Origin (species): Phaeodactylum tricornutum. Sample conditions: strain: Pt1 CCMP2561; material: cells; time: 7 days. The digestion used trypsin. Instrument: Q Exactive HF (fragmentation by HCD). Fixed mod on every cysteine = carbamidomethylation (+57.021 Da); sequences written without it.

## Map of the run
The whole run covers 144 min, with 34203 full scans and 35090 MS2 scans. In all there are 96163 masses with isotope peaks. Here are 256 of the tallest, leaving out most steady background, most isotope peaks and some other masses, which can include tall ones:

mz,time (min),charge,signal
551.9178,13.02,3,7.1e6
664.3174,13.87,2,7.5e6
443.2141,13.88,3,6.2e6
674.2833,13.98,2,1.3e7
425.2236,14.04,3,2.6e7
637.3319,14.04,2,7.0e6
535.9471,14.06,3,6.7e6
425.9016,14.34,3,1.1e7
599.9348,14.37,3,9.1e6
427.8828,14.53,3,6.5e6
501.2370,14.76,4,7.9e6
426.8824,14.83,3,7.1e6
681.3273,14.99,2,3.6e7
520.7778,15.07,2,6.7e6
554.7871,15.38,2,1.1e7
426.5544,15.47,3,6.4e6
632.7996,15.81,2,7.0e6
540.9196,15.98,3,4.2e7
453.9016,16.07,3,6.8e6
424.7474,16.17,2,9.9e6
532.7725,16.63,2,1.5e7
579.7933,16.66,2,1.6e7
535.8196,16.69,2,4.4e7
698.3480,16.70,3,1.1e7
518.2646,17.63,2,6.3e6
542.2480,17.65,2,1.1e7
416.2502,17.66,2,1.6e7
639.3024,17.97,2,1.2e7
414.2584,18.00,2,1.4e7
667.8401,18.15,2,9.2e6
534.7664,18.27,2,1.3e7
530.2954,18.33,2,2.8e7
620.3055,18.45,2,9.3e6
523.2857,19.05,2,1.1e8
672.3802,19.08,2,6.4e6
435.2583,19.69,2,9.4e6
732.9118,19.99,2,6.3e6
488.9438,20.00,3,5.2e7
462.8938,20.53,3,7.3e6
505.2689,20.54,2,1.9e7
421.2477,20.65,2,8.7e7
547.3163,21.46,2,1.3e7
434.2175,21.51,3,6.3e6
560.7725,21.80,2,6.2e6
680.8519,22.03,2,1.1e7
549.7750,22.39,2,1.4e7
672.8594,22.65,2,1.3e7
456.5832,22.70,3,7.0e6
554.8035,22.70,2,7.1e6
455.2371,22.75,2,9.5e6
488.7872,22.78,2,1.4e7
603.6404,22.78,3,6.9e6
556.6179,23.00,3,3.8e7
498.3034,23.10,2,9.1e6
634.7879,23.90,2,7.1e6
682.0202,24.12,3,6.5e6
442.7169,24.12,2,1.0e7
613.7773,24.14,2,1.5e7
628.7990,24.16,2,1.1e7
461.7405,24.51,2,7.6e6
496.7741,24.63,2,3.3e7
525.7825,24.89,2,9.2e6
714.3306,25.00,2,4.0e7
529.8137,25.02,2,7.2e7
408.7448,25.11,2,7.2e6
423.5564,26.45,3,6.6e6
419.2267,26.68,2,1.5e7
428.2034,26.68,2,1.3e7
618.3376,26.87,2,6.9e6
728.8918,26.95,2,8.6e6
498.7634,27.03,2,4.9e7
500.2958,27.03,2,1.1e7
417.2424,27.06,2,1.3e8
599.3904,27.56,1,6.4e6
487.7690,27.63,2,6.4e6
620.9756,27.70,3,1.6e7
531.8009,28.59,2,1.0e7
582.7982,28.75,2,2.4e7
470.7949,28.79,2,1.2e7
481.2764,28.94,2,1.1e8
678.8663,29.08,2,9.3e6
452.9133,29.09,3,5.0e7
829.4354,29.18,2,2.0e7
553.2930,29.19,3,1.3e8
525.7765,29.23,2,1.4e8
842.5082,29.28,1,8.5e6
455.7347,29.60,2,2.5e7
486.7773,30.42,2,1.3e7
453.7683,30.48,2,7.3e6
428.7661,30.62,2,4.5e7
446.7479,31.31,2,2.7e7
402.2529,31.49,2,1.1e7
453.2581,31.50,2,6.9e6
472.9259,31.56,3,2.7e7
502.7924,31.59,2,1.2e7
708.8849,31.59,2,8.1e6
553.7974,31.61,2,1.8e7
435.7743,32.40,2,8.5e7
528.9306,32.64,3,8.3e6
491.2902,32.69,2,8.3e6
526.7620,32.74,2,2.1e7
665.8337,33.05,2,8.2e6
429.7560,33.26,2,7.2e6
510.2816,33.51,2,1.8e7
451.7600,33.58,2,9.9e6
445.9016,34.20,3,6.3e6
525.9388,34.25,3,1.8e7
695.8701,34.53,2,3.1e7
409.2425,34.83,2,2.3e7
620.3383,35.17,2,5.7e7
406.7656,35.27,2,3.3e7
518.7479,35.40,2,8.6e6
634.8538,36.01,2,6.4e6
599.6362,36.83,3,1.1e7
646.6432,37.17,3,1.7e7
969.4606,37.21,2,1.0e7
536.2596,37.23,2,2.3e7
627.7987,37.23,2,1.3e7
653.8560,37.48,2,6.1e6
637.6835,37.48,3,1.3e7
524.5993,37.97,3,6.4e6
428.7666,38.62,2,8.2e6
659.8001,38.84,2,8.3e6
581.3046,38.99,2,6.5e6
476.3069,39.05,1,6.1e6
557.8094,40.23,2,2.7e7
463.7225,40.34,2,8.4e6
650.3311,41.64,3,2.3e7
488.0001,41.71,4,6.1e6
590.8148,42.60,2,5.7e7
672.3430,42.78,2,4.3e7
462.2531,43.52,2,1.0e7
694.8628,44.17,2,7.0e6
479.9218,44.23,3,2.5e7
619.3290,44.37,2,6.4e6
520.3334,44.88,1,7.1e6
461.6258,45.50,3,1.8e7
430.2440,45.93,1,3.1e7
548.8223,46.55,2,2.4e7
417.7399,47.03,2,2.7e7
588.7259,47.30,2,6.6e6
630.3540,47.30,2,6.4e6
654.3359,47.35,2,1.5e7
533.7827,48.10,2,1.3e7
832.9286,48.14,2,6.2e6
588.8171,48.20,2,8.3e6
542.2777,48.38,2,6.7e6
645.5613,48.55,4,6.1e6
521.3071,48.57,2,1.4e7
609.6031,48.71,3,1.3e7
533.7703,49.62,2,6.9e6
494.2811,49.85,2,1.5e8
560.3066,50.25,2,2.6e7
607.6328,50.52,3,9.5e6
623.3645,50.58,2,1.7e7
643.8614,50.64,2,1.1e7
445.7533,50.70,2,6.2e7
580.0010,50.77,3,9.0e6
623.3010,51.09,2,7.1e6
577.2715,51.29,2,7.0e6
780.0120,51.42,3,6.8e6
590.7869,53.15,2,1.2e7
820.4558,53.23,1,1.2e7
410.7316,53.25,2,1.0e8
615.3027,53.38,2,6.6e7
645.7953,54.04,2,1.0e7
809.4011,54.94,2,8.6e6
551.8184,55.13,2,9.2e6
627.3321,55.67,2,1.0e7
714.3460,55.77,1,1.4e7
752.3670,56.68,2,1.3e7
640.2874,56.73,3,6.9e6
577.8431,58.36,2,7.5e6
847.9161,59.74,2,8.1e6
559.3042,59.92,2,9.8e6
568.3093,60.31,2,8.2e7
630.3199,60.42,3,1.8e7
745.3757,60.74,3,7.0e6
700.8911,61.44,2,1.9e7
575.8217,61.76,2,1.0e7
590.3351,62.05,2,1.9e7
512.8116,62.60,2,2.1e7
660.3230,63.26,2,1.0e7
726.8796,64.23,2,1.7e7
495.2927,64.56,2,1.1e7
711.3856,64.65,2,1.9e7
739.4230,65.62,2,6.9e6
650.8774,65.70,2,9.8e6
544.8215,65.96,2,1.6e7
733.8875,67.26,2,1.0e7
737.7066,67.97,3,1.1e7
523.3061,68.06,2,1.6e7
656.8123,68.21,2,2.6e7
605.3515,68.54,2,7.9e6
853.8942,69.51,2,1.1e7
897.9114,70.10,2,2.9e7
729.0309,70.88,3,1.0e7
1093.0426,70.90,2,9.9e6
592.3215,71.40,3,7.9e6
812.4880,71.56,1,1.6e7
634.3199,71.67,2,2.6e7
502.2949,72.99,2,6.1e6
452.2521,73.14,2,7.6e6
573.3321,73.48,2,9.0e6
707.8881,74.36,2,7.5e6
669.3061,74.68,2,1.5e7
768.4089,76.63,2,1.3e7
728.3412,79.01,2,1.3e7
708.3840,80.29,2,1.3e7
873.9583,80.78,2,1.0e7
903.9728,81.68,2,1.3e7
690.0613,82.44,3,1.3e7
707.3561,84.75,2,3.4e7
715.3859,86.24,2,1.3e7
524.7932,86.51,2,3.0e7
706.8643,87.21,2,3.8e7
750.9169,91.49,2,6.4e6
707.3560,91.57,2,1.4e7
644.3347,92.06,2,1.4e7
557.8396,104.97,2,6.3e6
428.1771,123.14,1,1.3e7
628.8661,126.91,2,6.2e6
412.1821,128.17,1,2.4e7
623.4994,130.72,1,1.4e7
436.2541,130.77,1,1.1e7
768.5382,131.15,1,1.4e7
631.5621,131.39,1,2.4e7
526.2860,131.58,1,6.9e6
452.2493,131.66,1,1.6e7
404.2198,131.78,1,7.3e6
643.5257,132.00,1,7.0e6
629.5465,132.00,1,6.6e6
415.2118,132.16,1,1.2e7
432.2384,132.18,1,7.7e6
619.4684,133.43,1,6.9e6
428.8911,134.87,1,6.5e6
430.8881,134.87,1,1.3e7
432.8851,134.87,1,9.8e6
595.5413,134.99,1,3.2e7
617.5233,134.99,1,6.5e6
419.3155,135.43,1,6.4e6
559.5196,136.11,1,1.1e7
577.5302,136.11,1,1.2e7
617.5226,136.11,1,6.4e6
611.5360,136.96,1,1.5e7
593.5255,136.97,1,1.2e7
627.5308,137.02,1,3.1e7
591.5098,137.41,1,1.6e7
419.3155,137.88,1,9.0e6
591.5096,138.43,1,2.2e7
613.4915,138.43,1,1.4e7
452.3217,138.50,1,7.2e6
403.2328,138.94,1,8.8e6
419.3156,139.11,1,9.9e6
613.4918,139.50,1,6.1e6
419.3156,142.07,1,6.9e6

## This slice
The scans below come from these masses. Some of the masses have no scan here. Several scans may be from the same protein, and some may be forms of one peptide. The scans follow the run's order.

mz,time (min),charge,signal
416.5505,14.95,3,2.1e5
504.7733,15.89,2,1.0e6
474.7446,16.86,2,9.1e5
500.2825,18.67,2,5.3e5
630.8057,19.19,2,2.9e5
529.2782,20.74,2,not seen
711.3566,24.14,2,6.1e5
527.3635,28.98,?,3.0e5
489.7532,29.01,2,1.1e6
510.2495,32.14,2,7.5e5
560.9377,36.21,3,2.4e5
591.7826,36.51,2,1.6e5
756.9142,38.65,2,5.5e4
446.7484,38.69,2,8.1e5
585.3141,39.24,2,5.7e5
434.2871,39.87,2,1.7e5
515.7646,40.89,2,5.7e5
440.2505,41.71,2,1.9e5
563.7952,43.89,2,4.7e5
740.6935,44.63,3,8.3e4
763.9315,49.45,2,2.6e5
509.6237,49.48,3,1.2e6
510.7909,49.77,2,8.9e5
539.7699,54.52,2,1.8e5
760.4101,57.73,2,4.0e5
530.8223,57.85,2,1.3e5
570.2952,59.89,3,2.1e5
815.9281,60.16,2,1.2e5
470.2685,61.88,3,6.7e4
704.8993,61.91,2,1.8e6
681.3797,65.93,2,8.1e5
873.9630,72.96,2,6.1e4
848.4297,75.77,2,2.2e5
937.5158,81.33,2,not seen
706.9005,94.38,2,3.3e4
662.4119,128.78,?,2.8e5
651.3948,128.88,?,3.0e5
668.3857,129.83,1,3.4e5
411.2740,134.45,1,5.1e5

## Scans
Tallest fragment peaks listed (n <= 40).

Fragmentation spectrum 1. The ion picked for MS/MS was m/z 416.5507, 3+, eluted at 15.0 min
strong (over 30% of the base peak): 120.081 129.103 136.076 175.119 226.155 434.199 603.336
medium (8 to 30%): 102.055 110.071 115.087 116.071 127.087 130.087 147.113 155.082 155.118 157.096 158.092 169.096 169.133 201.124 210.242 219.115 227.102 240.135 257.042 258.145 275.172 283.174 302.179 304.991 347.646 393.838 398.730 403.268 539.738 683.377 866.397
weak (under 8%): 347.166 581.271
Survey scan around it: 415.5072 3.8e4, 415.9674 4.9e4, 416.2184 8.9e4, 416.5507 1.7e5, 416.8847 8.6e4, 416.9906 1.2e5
Suggested sequence: VGPKPSTFSGDR, probability 0.99
Peaks accounted for: 175.119: y1 | 347.166: y3 | 434.199: y4 | 581.271: y5 | 866.397: y8 | 157.096: b2 | 158.092: y1-NH3 | 129.103: a2 | 226.155: a3 | 127.087: int. GP-CO | 155.082: int. GP | 283.174: int. GPK | 120.081: imm. F

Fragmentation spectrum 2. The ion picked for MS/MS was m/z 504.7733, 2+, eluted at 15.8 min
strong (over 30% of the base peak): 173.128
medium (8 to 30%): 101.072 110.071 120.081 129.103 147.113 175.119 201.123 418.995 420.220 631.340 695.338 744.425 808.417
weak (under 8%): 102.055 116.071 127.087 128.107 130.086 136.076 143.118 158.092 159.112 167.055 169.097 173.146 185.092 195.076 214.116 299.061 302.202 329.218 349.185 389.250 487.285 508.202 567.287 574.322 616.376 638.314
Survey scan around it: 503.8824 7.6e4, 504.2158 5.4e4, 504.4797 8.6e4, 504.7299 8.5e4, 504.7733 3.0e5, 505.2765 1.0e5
Suggested sequence: TVIGSGTM[+15.9949]VK, probability 0.90
Peaks accounted for: 147.113: y1 | 638.314: y6 | 695.338: y7 | 808.417: y8 | 201.123: b2 | 129.103: y1-H2O | 130.086: y1-NH3 | 329.218: y3-CH4SO | 487.285: y5-CH4SO | 574.322: y6-CH4SO | 631.340: y7-CH4SO | 744.425: y8-CH4SO | 173.128: a2

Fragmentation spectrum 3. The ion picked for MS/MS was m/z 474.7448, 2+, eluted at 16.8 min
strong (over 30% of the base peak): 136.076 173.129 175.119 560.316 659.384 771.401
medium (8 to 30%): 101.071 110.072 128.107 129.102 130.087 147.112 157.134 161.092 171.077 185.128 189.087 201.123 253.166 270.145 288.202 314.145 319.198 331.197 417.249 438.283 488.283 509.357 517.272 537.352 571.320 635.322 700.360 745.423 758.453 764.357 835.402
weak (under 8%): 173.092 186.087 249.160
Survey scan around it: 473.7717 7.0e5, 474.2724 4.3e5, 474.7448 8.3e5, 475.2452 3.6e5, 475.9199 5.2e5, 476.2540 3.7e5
Suggested sequence: IAEM[+15.9949]ALER, probability 0.99
Peaks accounted for: 175.119: y1 | 417.249: y3 | 488.283: y4 | 635.322: y5 | 764.357: y6 | 835.402: y7 | 185.128: b2 | 571.320: y5-CH4SO | 700.360: y6-CH4SO | 771.401: y7-CH4SO | 157.134: a2

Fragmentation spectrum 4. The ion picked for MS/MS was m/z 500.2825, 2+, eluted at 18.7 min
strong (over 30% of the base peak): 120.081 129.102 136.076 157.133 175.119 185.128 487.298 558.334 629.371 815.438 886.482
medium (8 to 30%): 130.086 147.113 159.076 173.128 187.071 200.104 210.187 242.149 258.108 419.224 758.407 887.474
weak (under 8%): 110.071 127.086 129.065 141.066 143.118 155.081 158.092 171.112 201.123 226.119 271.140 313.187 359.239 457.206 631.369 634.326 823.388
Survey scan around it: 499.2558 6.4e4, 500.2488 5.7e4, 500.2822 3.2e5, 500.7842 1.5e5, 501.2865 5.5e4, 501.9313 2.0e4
Suggested sequence: LAGEAAGAIAR, probability 0.99
Peaks accounted for: 175.119: y1 | 359.239: y3 | 487.298: y5 | 558.334: y6 | 629.371: y7 | 758.407: y8 | 815.438: y9 | 185.128: b2 | 242.149: b3 | 158.092: y1-NH3 | 157.133: a2 | 129.065: int. AG | 159.076: int. GE-CO | 187.071: int. GE | 200.104: int. AAG | 258.108: int. AGE | 271.140: int. AAGA | 313.187: int. AGAI

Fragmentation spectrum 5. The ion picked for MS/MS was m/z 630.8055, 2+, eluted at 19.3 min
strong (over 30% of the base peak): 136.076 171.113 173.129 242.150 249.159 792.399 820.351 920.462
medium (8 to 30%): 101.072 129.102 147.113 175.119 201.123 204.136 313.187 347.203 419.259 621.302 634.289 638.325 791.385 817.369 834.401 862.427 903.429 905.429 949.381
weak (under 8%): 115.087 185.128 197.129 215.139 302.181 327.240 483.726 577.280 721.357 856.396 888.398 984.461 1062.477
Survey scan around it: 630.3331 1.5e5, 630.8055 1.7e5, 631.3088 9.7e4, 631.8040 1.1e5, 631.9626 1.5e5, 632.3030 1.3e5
Suggested sequence: YIQAM[+15.9949]QYTAR, probability 0.99
Peaks accounted for: 175.119: y1 | 347.203: y3 | 638.325: y5 | 856.396: y7 | 984.461: y8 | 621.302: y5-NH3 | 721.357: y6-CH4SO | 792.399: y7-CH4SO | 920.462: y8-CH4SO | 483.726: y8-H2O++ | 249.159: a2 | 313.187: int. IQA | 101.072: imm. Q | 136.076: imm. Y

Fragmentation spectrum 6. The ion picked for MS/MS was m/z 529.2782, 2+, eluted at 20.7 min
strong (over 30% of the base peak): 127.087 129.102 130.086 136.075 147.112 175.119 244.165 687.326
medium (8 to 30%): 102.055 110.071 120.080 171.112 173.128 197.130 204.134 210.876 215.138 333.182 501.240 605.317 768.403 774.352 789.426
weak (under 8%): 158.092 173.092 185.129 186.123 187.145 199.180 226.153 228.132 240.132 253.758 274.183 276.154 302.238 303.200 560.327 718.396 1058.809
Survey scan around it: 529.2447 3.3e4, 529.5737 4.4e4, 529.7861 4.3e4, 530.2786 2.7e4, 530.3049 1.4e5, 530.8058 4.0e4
Suggested sequence: LGLSPEQGEK, probability 0.99
Peaks accounted for: 147.112: y1 | 276.154: y2 | 687.326: y6 | 774.352: y7 | 171.112: b2 | 129.102: y1-H2O | 130.086: y1-NH3 | 102.055: imm. E

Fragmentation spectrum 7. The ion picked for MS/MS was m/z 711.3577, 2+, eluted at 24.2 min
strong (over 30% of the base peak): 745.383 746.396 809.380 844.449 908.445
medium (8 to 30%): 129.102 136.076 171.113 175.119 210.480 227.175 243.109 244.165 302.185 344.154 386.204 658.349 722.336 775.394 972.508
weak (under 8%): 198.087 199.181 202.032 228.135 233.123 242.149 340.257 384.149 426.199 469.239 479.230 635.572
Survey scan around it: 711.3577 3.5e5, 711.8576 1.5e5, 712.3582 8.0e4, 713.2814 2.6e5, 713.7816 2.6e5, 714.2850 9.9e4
Suggested sequence: LGTNQVSSAM[+15.9949]LER, probability 0.99
Peaks accounted for: 175.119: y1 | 722.336: y6 | 809.380: y7 | 908.445: y8 | 171.113: b2 | 386.204: b4 | 658.349: y6-CH4SO | 745.383: y7-CH4SO | 844.449: y8-CH4SO | 972.508: y9-CH4SO | 244.165: a3 | 344.154: int. TNQ

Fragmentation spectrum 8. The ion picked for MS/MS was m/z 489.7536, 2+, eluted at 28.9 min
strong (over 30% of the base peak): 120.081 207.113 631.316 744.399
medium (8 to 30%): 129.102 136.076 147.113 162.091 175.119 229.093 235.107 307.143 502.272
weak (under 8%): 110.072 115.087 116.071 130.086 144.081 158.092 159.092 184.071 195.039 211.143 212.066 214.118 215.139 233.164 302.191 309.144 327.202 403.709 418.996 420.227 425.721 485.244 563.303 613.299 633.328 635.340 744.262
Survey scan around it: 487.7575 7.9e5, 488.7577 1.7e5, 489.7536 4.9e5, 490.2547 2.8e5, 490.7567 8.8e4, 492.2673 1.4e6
Suggested sequence: SFLENNVR, probability 0.98
Peaks accounted for: 175.119: y1 | 502.272: y4 | 631.316: y5 | 744.399: y6 | 235.107: b2 | 158.092: y1-NH3 | 485.244: y4-NH3 | 613.299: y5-H2O | 207.113: a2 | 214.118: int. NV | 229.093: int. NN | 120.081: imm. F

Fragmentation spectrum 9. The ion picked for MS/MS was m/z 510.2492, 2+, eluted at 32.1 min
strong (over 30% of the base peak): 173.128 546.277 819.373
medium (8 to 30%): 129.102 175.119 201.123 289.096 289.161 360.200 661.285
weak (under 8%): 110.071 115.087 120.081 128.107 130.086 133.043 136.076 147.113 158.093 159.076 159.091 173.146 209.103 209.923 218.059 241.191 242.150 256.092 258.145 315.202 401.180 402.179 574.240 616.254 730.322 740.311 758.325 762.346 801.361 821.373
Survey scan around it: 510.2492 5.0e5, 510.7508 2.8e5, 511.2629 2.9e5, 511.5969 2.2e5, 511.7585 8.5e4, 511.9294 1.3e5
Suggested sequence: SLGTDWAGGR, probability 0.99
Peaks accounted for: 175.119: y1 | 289.161: y3 | 360.200: y4 | 546.277: y5 | 762.346: y7 | 819.373: y8 | 201.123: b2 | 258.145: b3 | 158.093: y1-NH3 | 801.361: y8-H2O | 173.128: a2 | 159.076: int. GT | 159.091: imm. W

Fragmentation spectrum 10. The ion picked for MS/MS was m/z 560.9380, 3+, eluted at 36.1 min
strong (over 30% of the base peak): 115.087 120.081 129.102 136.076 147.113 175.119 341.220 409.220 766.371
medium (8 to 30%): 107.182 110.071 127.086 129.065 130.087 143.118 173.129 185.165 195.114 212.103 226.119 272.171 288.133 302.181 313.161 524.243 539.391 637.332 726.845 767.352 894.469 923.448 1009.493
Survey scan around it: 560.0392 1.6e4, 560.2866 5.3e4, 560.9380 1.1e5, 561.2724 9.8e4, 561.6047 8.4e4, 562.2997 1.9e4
Suggested sequence: GGPQGGAFDKEIDYAR, probability 0.99
Peaks accounted for: 175.119: y1 | 409.220: y3 | 524.243: y4 | 637.332: y5 | 766.371: y6 | 894.469: y7 | 1009.493: y8 | 212.103: b3 | 726.845: y13-NH3++ | 129.065: int. GA | 226.119: int. PQ | 120.081: imm. F | 136.076: imm. Y

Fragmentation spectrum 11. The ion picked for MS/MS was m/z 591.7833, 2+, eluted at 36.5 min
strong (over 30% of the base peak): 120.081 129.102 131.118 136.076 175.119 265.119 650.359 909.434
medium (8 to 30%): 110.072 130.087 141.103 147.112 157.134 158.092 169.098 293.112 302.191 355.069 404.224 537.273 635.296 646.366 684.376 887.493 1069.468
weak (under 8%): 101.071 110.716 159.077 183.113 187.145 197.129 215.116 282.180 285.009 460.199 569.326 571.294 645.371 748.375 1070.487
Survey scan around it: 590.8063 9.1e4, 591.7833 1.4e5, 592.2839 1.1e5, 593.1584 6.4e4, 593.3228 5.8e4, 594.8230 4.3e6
Suggested sequence: LCSGDIGFSAR, probability 0.85
Peaks accounted for: 175.119: y1 | 537.273: y5 | 650.359: y6 | 909.434: y9 | 1069.468: y10 | 158.092: y1-NH3 | 120.081: imm. F

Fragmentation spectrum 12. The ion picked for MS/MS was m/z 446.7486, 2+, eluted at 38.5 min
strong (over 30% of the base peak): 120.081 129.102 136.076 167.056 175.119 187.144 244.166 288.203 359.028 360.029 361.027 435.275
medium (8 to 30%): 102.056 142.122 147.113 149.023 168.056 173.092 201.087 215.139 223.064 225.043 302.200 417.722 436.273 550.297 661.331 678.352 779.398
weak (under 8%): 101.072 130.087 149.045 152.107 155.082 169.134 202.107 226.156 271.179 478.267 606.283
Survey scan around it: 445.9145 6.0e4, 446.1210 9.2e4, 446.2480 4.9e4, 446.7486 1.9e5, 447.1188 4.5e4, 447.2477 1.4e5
Suggested sequence: LTQDFLR, probability 0.99
Peaks accounted for: 175.119: y1 | 288.203: y2 | 435.275: y3 | 550.297: y4 | 678.352: y5 | 779.398: y6 | 215.139: b2 | 271.179: y2-NH3 | 661.331: y5-NH3 | 187.144: a2 | 101.072: imm. Q | 120.081: imm. F

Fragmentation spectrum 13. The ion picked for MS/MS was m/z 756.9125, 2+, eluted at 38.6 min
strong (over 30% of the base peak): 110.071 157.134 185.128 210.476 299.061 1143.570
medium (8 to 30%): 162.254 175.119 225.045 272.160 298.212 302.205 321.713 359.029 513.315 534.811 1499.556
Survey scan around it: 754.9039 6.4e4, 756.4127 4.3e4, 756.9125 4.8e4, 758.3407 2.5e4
Suggested sequence: ALLATTDNQAPLQR via the M+1 peak, probability 0.90
Peaks accounted for: 175.119: y1 | 513.315: y4 | 1143.570: y10 | 185.128: b2 | 298.212: b3 | 157.134: a2

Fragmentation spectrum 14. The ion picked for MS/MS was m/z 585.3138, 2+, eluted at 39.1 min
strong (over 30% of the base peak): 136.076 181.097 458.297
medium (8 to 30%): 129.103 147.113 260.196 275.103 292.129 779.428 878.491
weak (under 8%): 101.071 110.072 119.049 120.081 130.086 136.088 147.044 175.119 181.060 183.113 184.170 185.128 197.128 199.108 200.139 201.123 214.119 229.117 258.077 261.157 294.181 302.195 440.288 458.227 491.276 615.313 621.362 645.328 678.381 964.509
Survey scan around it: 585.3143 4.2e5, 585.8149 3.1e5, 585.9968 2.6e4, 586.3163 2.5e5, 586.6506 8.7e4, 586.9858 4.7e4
Suggested sequence: YQVTGYPTIK, probability 0.99
Peaks accounted for: 147.113: y1 | 260.196: y2 | 458.297: y4 | 621.362: y5 | 678.381: y6 | 779.428: y7 | 878.491: y8 | 292.129: b2 | 129.103: y1-H2O | 130.086: y1-NH3 | 440.288: y4-H2O | 275.103: b2-NH3 | 181.097: int. PT-H2O | 183.113: int. VT-H2O | 199.108: int. PT | 201.123: int. VT | 101.071: imm. Q | 136.076: imm. Y

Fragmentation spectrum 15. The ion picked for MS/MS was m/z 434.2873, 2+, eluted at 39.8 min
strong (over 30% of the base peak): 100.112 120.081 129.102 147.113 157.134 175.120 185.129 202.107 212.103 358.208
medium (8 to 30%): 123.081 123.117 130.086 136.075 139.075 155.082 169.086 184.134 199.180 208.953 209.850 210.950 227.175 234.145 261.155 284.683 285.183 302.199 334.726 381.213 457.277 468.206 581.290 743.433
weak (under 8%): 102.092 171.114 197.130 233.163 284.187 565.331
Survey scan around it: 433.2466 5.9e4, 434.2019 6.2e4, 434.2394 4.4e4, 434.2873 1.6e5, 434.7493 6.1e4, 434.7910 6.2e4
Suggested sequence: AIILVPNK, probability 0.99
Peaks accounted for: 147.113: y1 | 261.155: y2 | 358.208: y3 | 457.277: y4 | 185.129: b2 | 129.102: y1-H2O | 130.086: y1-NH3 | 157.134: a2

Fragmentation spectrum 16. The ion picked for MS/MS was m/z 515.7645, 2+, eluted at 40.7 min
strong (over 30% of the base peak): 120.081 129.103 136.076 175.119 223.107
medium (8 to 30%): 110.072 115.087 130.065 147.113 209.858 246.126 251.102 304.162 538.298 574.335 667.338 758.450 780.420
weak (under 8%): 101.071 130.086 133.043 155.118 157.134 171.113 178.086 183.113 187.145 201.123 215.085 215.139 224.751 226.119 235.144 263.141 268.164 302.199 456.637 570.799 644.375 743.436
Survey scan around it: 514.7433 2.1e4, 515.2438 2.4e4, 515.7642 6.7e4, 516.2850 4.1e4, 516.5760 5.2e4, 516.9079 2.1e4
Suggested sequence: SYLETYVR, probability 0.75
Peaks accounted for: 175.119: y1 | 538.298: y4 | 667.338: y5 | 780.420: y6 | 251.102: b2 | 223.107: a2 | 235.144: int. YV-CO | 263.141: int. YV | 136.076: imm. Y

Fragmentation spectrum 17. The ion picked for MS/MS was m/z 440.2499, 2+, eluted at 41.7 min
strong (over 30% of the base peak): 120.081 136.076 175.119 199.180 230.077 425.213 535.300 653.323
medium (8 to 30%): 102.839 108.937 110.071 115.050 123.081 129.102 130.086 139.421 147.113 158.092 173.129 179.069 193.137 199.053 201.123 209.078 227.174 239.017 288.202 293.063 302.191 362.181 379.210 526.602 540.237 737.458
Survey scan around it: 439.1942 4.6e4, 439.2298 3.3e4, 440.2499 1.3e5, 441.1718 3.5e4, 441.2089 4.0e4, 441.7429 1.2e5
Suggested sequence: LLIDSYR, probability 0.75
Peaks accounted for: 175.119: y1 | 425.213: y3 | 540.237: y4 | 653.323: y5 | 227.174: b2 | 158.092: y1-NH3 | 199.180: a2 | 136.076: imm. Y

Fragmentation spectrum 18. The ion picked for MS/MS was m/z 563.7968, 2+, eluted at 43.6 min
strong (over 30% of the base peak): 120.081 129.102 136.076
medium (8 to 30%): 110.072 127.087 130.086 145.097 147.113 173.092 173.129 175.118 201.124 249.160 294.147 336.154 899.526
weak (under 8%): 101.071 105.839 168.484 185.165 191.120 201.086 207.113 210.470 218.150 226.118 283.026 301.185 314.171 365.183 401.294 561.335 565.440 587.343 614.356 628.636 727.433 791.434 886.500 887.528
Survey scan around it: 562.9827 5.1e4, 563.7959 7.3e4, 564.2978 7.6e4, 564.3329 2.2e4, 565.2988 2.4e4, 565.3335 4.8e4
Suggested sequence: TAYLEAIAM[+15.9949]K, probability 0.98
Peaks accounted for: 147.113: y1 | 294.147: y2 | 365.183: y3 | 791.434: y7 | 173.092: b2 | 336.154: b3 | 129.102: y1-H2O | 130.086: y1-NH3 | 301.185: y3-CH4SO | 727.433: y7-CH4SO | 145.097: a2 | 201.086: int. EA | 314.171: int. LEA | 136.076: imm. Y

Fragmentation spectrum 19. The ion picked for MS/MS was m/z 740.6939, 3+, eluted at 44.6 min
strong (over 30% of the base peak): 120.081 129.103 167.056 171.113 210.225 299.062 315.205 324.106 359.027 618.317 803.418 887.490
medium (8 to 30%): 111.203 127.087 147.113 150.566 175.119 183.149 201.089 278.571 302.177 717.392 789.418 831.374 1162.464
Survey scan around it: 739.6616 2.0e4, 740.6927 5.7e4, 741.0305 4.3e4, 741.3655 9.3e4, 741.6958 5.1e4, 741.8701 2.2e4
Suggested sequence: RS[+79.9663]PPLAEAENSTGIVSPSTAR, probability 0.90
Peaks accounted for: 175.119: y1 | 618.317: y6 | 717.392: y7 | 887.490: y9 | 324.106: b2 | 831.374: b7

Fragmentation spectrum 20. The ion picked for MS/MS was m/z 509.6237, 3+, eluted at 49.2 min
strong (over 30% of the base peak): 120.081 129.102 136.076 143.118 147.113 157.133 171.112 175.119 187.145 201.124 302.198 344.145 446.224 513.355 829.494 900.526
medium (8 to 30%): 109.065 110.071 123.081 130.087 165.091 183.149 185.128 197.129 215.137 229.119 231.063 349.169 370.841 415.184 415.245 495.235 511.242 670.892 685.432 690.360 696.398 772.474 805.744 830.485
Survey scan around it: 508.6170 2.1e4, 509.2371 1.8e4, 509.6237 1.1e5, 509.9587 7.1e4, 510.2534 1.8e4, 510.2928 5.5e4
Suggested sequence: VALDDLAGSTAPLKR, probability 0.99
Peaks accounted for: 175.119: y1 | 513.355: y4 | 685.432: y6 | 772.474: y7 | 829.494: y8 | 415.245: y8++ | 900.526: y9 | 171.112: b2 | 143.118: a2 | 344.145: int. LDD | 415.184: int. ALDD

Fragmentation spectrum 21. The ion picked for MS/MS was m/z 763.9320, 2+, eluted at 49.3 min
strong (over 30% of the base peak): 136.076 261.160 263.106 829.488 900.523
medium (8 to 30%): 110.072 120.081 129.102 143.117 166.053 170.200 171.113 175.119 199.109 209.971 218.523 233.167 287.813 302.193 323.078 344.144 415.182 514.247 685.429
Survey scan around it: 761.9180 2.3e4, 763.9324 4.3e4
Same neutral mass as scan 20, at another charge and at about the same time. Recurring here: that scan's b2, y1, y6, y8 and y9.
Suggested sequence: VALDDLAGSTAPLKR, probability 0.90
Peaks accounted for: 175.119: y1 | 685.429: y6 | 829.488: y8 | 900.523: y9 | 171.113: b2 | 514.247: b5 | 143.117: a2 | 344.144: int. LDD | 415.182: int. ALDD

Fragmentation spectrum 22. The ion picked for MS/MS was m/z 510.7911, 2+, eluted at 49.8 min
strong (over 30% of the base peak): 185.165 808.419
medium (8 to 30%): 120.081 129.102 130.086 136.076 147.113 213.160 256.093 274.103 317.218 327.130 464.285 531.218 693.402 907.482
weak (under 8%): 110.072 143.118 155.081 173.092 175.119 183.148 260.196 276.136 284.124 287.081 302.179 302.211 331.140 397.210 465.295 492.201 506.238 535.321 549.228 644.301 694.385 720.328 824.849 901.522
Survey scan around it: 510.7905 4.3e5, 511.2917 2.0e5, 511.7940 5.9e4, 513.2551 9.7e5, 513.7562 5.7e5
Suggested sequence: LVDGTAFGIK, probability 0.99
Peaks accounted for: 147.113: y1 | 260.196: y2 | 317.218: y3 | 464.285: y4 | 535.321: y5 | 693.402: y7 | 808.419: y8 | 907.482: y9 | 213.160: b2 | 129.102: y1-H2O | 130.086: y1-NH3 | 185.165: a2 | 155.081: int. TA-H2O | 173.092: int. TA | 256.093: int. DGT-H2O | 274.103: int. DGT | 276.136: int. AFG | 120.081: imm. F

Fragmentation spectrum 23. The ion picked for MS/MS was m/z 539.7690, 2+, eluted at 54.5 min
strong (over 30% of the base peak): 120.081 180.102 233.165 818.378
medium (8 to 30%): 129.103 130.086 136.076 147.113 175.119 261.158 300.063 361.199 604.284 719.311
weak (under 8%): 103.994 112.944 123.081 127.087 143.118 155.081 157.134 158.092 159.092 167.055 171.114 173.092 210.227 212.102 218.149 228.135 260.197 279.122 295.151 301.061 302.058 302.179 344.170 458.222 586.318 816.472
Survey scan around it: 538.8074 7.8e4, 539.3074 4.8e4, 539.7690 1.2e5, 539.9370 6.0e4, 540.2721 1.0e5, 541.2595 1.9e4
Suggested sequence: FIVDNEWR, probability 0.99
Peaks accounted for: 175.119: y1 | 361.199: y2 | 604.284: y4 | 719.311: y5 | 818.378: y6 | 261.158: b2 | 158.092: y1-NH3 | 344.170: y2-NH3 | 233.165: a2 | 120.081: imm. F | 159.092: imm. W

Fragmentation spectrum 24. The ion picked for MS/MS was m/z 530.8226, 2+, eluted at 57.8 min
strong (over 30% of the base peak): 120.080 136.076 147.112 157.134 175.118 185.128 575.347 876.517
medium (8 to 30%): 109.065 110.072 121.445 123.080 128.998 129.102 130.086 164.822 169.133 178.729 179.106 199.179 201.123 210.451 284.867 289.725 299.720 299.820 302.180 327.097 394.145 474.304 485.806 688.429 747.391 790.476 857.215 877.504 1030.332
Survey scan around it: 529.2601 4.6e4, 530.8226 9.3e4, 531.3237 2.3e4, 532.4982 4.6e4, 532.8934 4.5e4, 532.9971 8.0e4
Suggested sequence: ALSTLTSIVR, probability 0.99
Peaks accounted for: 175.118: y1 | 474.304: y4 | 575.347: y5 | 688.429: y6 | 876.517: y8 | 185.128: b2 | 157.134: a2 | 201.123: int. LS

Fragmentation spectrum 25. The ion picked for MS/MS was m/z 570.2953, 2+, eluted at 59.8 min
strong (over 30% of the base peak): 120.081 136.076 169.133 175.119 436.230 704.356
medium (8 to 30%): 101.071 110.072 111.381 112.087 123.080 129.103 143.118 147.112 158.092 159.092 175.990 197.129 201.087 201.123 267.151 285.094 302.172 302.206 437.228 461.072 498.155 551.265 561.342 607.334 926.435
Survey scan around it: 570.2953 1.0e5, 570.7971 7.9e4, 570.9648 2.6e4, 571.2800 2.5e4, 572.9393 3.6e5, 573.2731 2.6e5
Suggested sequence: no confident match

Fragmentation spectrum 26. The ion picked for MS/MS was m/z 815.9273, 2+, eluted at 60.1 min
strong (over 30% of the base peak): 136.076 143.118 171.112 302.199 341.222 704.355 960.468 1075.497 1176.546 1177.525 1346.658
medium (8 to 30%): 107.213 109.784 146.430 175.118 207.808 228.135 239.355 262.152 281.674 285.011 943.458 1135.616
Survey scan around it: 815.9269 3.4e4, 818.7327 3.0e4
Suggested sequence: GLLGITDQQAEIESR via the M+1 peak, probability 0.99
Peaks accounted for: 175.118: y1 | 262.152: y2 | 704.355: y6 | 960.468: y8 | 1075.497: y9 | 1176.546: y10 | 1346.658: y12 | 171.112: b2 | 341.222: b4 | 943.458: y8-NH3 | 143.118: a2

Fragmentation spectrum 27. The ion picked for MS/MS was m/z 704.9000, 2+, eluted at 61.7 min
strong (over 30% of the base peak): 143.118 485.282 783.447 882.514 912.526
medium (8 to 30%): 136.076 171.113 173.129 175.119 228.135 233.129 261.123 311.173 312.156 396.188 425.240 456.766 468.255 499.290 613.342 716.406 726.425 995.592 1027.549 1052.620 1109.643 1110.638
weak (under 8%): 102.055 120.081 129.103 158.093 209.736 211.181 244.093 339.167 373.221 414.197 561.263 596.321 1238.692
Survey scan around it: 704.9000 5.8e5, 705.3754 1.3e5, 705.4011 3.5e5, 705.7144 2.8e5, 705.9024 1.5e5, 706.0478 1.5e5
Suggested sequence: GLEGGLVGLQPGGVR, probability 0.99
Peaks accounted for: 175.119: y1 | 485.282: y5 | 613.342: y6 | 726.425: y7 | 783.447: y8 | 882.514: y9 | 995.592: y10 | 1052.620: y11 | 1109.643: y12 | 1238.692: y13 | 171.113: b2 | 414.197: b5 | 158.093: y1-NH3 | 468.255: y5-NH3 | 596.321: y6-NH3 | 339.167: b4-H2O | 396.188: b5-H2O | 143.118: a2 | 228.135: int. GGL | 244.093: int. EGG | 311.173: int. PGGV | 102.055: imm. E | 1110.638: y12 M+1

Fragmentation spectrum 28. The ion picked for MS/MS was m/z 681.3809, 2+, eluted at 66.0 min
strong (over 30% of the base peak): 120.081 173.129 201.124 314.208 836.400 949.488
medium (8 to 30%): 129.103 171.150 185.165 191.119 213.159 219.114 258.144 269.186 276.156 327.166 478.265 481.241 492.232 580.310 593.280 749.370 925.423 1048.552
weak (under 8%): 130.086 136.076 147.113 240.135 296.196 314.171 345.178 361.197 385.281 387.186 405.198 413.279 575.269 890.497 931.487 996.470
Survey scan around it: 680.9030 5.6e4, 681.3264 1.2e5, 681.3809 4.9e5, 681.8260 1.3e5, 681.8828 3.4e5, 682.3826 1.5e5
Suggested sequence: SLLVLSGVTSEEK, probability 0.99
Peaks accounted for: 147.113: y1 | 276.156: y2 | 405.198: y3 | 492.232: y4 | 593.280: y5 | 749.370: y7 | 836.400: y8 | 949.488: y9 | 1048.552: y10 | 201.124: b2 | 314.208: b3 | 413.279: b4 | 129.103: y1-H2O | 130.086: y1-NH3 | 258.144: y2-H2O | 387.186: y3-H2O | 575.269: y5-H2O | 296.196: b3-H2O | 173.129: a2 | 385.281: a4 | 185.165: int. LV-CO | 213.159: int. LV | 345.178: int. SGVT

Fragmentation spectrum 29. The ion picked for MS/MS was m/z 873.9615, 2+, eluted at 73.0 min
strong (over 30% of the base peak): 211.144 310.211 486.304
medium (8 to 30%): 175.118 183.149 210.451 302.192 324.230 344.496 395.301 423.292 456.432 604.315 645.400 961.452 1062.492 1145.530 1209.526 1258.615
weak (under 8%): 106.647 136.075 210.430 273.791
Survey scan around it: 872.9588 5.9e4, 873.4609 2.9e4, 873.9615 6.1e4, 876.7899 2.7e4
Suggested sequence: IPLVIM[+15.9949]TSGDTDPLTR via the M+2 peak, probability 0.99
Peaks accounted for: 175.118: y1 | 486.304: y4 | 961.452: y9 | 1062.492: y10 | 1209.526: y11 | 211.144: b2 | 324.230: b3 | 423.292: b4 | 1145.530: y11-CH4SO | 1258.615: y12-CH4SO | 183.149: a2 | 395.301: a4 | 310.211: int. PLV

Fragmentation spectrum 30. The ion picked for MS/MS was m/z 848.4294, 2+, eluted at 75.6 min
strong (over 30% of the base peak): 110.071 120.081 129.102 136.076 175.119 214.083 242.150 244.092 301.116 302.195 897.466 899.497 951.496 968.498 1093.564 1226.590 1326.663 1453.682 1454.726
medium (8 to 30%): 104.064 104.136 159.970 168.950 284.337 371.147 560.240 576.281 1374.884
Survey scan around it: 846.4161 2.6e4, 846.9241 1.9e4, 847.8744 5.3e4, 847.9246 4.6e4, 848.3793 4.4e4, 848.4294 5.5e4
Suggested sequence: LQQVEEAFQNFSVR via the M+1 peak, probability 0.85
Peaks accounted for: 175.119: y1 | 897.466: y7 | 968.498: y8 | 1226.590: y10 | 1453.682: y12 | 242.150: b2 | 120.081: imm. F

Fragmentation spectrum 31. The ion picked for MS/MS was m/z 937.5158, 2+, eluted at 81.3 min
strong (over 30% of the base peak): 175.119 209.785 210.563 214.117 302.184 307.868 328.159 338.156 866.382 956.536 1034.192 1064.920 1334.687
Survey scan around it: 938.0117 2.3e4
Suggested sequence: VNNVLGYGTPSLNSLAVR, probability 0.90
Peaks accounted for: 175.119: y1 | 956.536: y9 | 1334.687: y13 | 214.117: b2 | 328.159: b3

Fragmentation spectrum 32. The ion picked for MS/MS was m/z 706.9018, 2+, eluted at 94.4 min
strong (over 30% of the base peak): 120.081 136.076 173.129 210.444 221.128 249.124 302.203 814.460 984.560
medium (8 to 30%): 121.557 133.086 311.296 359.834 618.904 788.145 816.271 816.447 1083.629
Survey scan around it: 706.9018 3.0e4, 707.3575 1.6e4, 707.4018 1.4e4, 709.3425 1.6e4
Suggested sequence: SLEVGIPCIVLGR, probability 0.90
Peaks accounted for: 814.460: y7 | 984.560: y9 | 1083.629: y10 | 173.129: a2

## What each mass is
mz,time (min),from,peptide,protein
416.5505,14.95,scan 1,VGPKPSTFSGDR,peptidylprolyl isomerase (A0A8J9S3Z4)
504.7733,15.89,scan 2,TVIGSGTM[+15.9949]VK,peptidylprolyl isomerase (A0A8J9S3Z4)
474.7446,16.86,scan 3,IAEM[+15.9949]ALER,Agmatinase (B7GCN5)
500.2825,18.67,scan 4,LAGEAAGAIAR,UTP-monosaccharide-1-phosphate uridylyltransferase (B7GCG1)
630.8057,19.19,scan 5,YIQAM[+15.9949]QYTAR,UTP-monosaccharide-1-phosphate uridylyltransferase (B7GCG1)
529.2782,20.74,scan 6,LGLSPEQGEK,Tic110
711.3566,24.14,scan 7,LGTNQVSSAM[+15.9949]LER,Tic110
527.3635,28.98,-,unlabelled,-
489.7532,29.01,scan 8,SFLENNVR,Uncharacterized protein (B7FP70)
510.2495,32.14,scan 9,SLGTDWAGGR,Uncharacterized protein (B7FP70)
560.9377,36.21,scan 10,GGPQGGAFDKEIDYAR,peptidylprolyl isomerase (A0A8J9S3Z4)
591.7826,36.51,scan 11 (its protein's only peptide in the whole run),LCSGDIGFSAR,Serine--tRNA ligase (A0A8J9X4W0) (rests on one peptide)
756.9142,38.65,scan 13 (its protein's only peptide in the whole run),ALLATTDNQAPLQR via the M+1 peak,Phosphoacetylglucosamine mutase (A0A8J9SCC2) (rests on one peptide)
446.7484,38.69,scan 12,LTQDFLR,Tic110
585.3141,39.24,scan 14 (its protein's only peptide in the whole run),YQVTGYPTIK,protein disulfide-isomerase (A0A8J9SIK0) (rests on one peptide)
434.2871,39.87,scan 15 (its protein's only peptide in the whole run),AIILVPNK,P-loop containing nucleoside triphosphate hydrolase protein (B7FZ31) (rests on one peptide)
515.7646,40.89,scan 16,SYLETYVR (uncertain),"UTP-monosaccharide-1-phosphate uridylyltransferase (B7GCG1), if the peptide is right"
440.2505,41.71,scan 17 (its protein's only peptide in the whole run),LLIDSYR (uncertain),"Phosphoacetylglucosamine mutase (A0A8J9SCC2), if the peptide is right (rests on one peptide)"
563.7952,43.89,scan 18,TAYLEAIAM[+15.9949]K,Uncharacterized protein (B7FP70)
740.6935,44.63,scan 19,RS[+79.9663]PPLAEAENSTGIVSPSTAR,Uncharacterized protein (B7FP70)
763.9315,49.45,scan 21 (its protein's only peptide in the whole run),VALDDLAGSTAPLKR,Lhcf16 (rests on one peptide)
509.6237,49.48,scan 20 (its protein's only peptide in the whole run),VALDDLAGSTAPLKR,Lhcf16 (rests on one peptide)
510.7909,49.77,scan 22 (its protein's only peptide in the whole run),LVDGTAFGIK,Uncharacterized protein (B7FVK0) (rests on one peptide)
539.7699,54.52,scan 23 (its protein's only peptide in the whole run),FIVDNEWR,Association with the SNF1 complex (ASC) domain-containing protein (B7G0Q5) (rests on one peptide)
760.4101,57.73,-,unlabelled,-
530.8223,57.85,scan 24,ALSTLTSIVR,Uncharacterized protein (B7FP70)
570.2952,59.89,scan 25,unlabelled,-
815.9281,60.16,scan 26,GLLGITDQQAEIESR via the M+1 peak,Tic110
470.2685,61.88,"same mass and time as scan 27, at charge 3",GLEGGLVGLQPGGVR,peptidylprolyl isomerase (A0A8J9S3Z4)
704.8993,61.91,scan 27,GLEGGLVGLQPGGVR,peptidylprolyl isomerase (A0A8J9S3Z4)
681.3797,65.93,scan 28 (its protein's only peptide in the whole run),SLLVLSGVTSEEK,PGP (rests on one peptide)
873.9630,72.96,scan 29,IPLVIM[+15.9949]TSGDTDPLTR via the M+2 peak,UTP-monosaccharide-1-phosphate uridylyltransferase (B7GCG1)
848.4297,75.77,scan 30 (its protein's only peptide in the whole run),LQQVEEAFQNFSVR via the M+1 peak,V-type proton ATPase subunit F (B7GDY0) (rests on one peptide)
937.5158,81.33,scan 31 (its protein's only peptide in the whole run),VNNVLGYGTPSLNSLAVR,Uncharacterized protein (B7FU72) (rests on one peptide)
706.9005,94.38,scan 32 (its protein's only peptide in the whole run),SLEVGIPCIVLGR,Aldehyde dehydrogenase domain-containing protein (A0A8J9X494) (rests on one peptide)
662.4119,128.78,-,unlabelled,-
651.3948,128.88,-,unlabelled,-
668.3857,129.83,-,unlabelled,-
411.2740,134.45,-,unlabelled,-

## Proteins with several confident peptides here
- Scans 1, 2, 10 and 27: 4 peptides of peptidylprolyl isomerase (PTTT1_LOCUS14884, A0A8J9S3Z4). These scans cover residues 52-92 and 113-124 of its 148 residues.
- Scans 4, 5 and 29: 3 peptides of UTP-monosaccharide-1-phosphate uridylyltransferase (PHATRDRAFT_23639, B7GCG1). These scans cover residues 245-254, 264-279 and 390-400 of its 712 residues. Scan 16 may belong here too.
- Scans 6, 7, 12 and 26: 4 peptides of Translocator of the inner chloroplast envelope membrane 110k (Tic110, B7GEF3). These scans cover residues 341-353, 605-619, 662-668 and 971-980 of its 1162 residues.
- Scans 8, 9, 18, 19 and 24: 5 peptides of Uncharacterized protein (PHATRDRAFT_42689, B7FP70). These scans cover residues 426-446, 554-563, 1059-1068, 1288-1295 and 1565-1574 of its 1715 residues.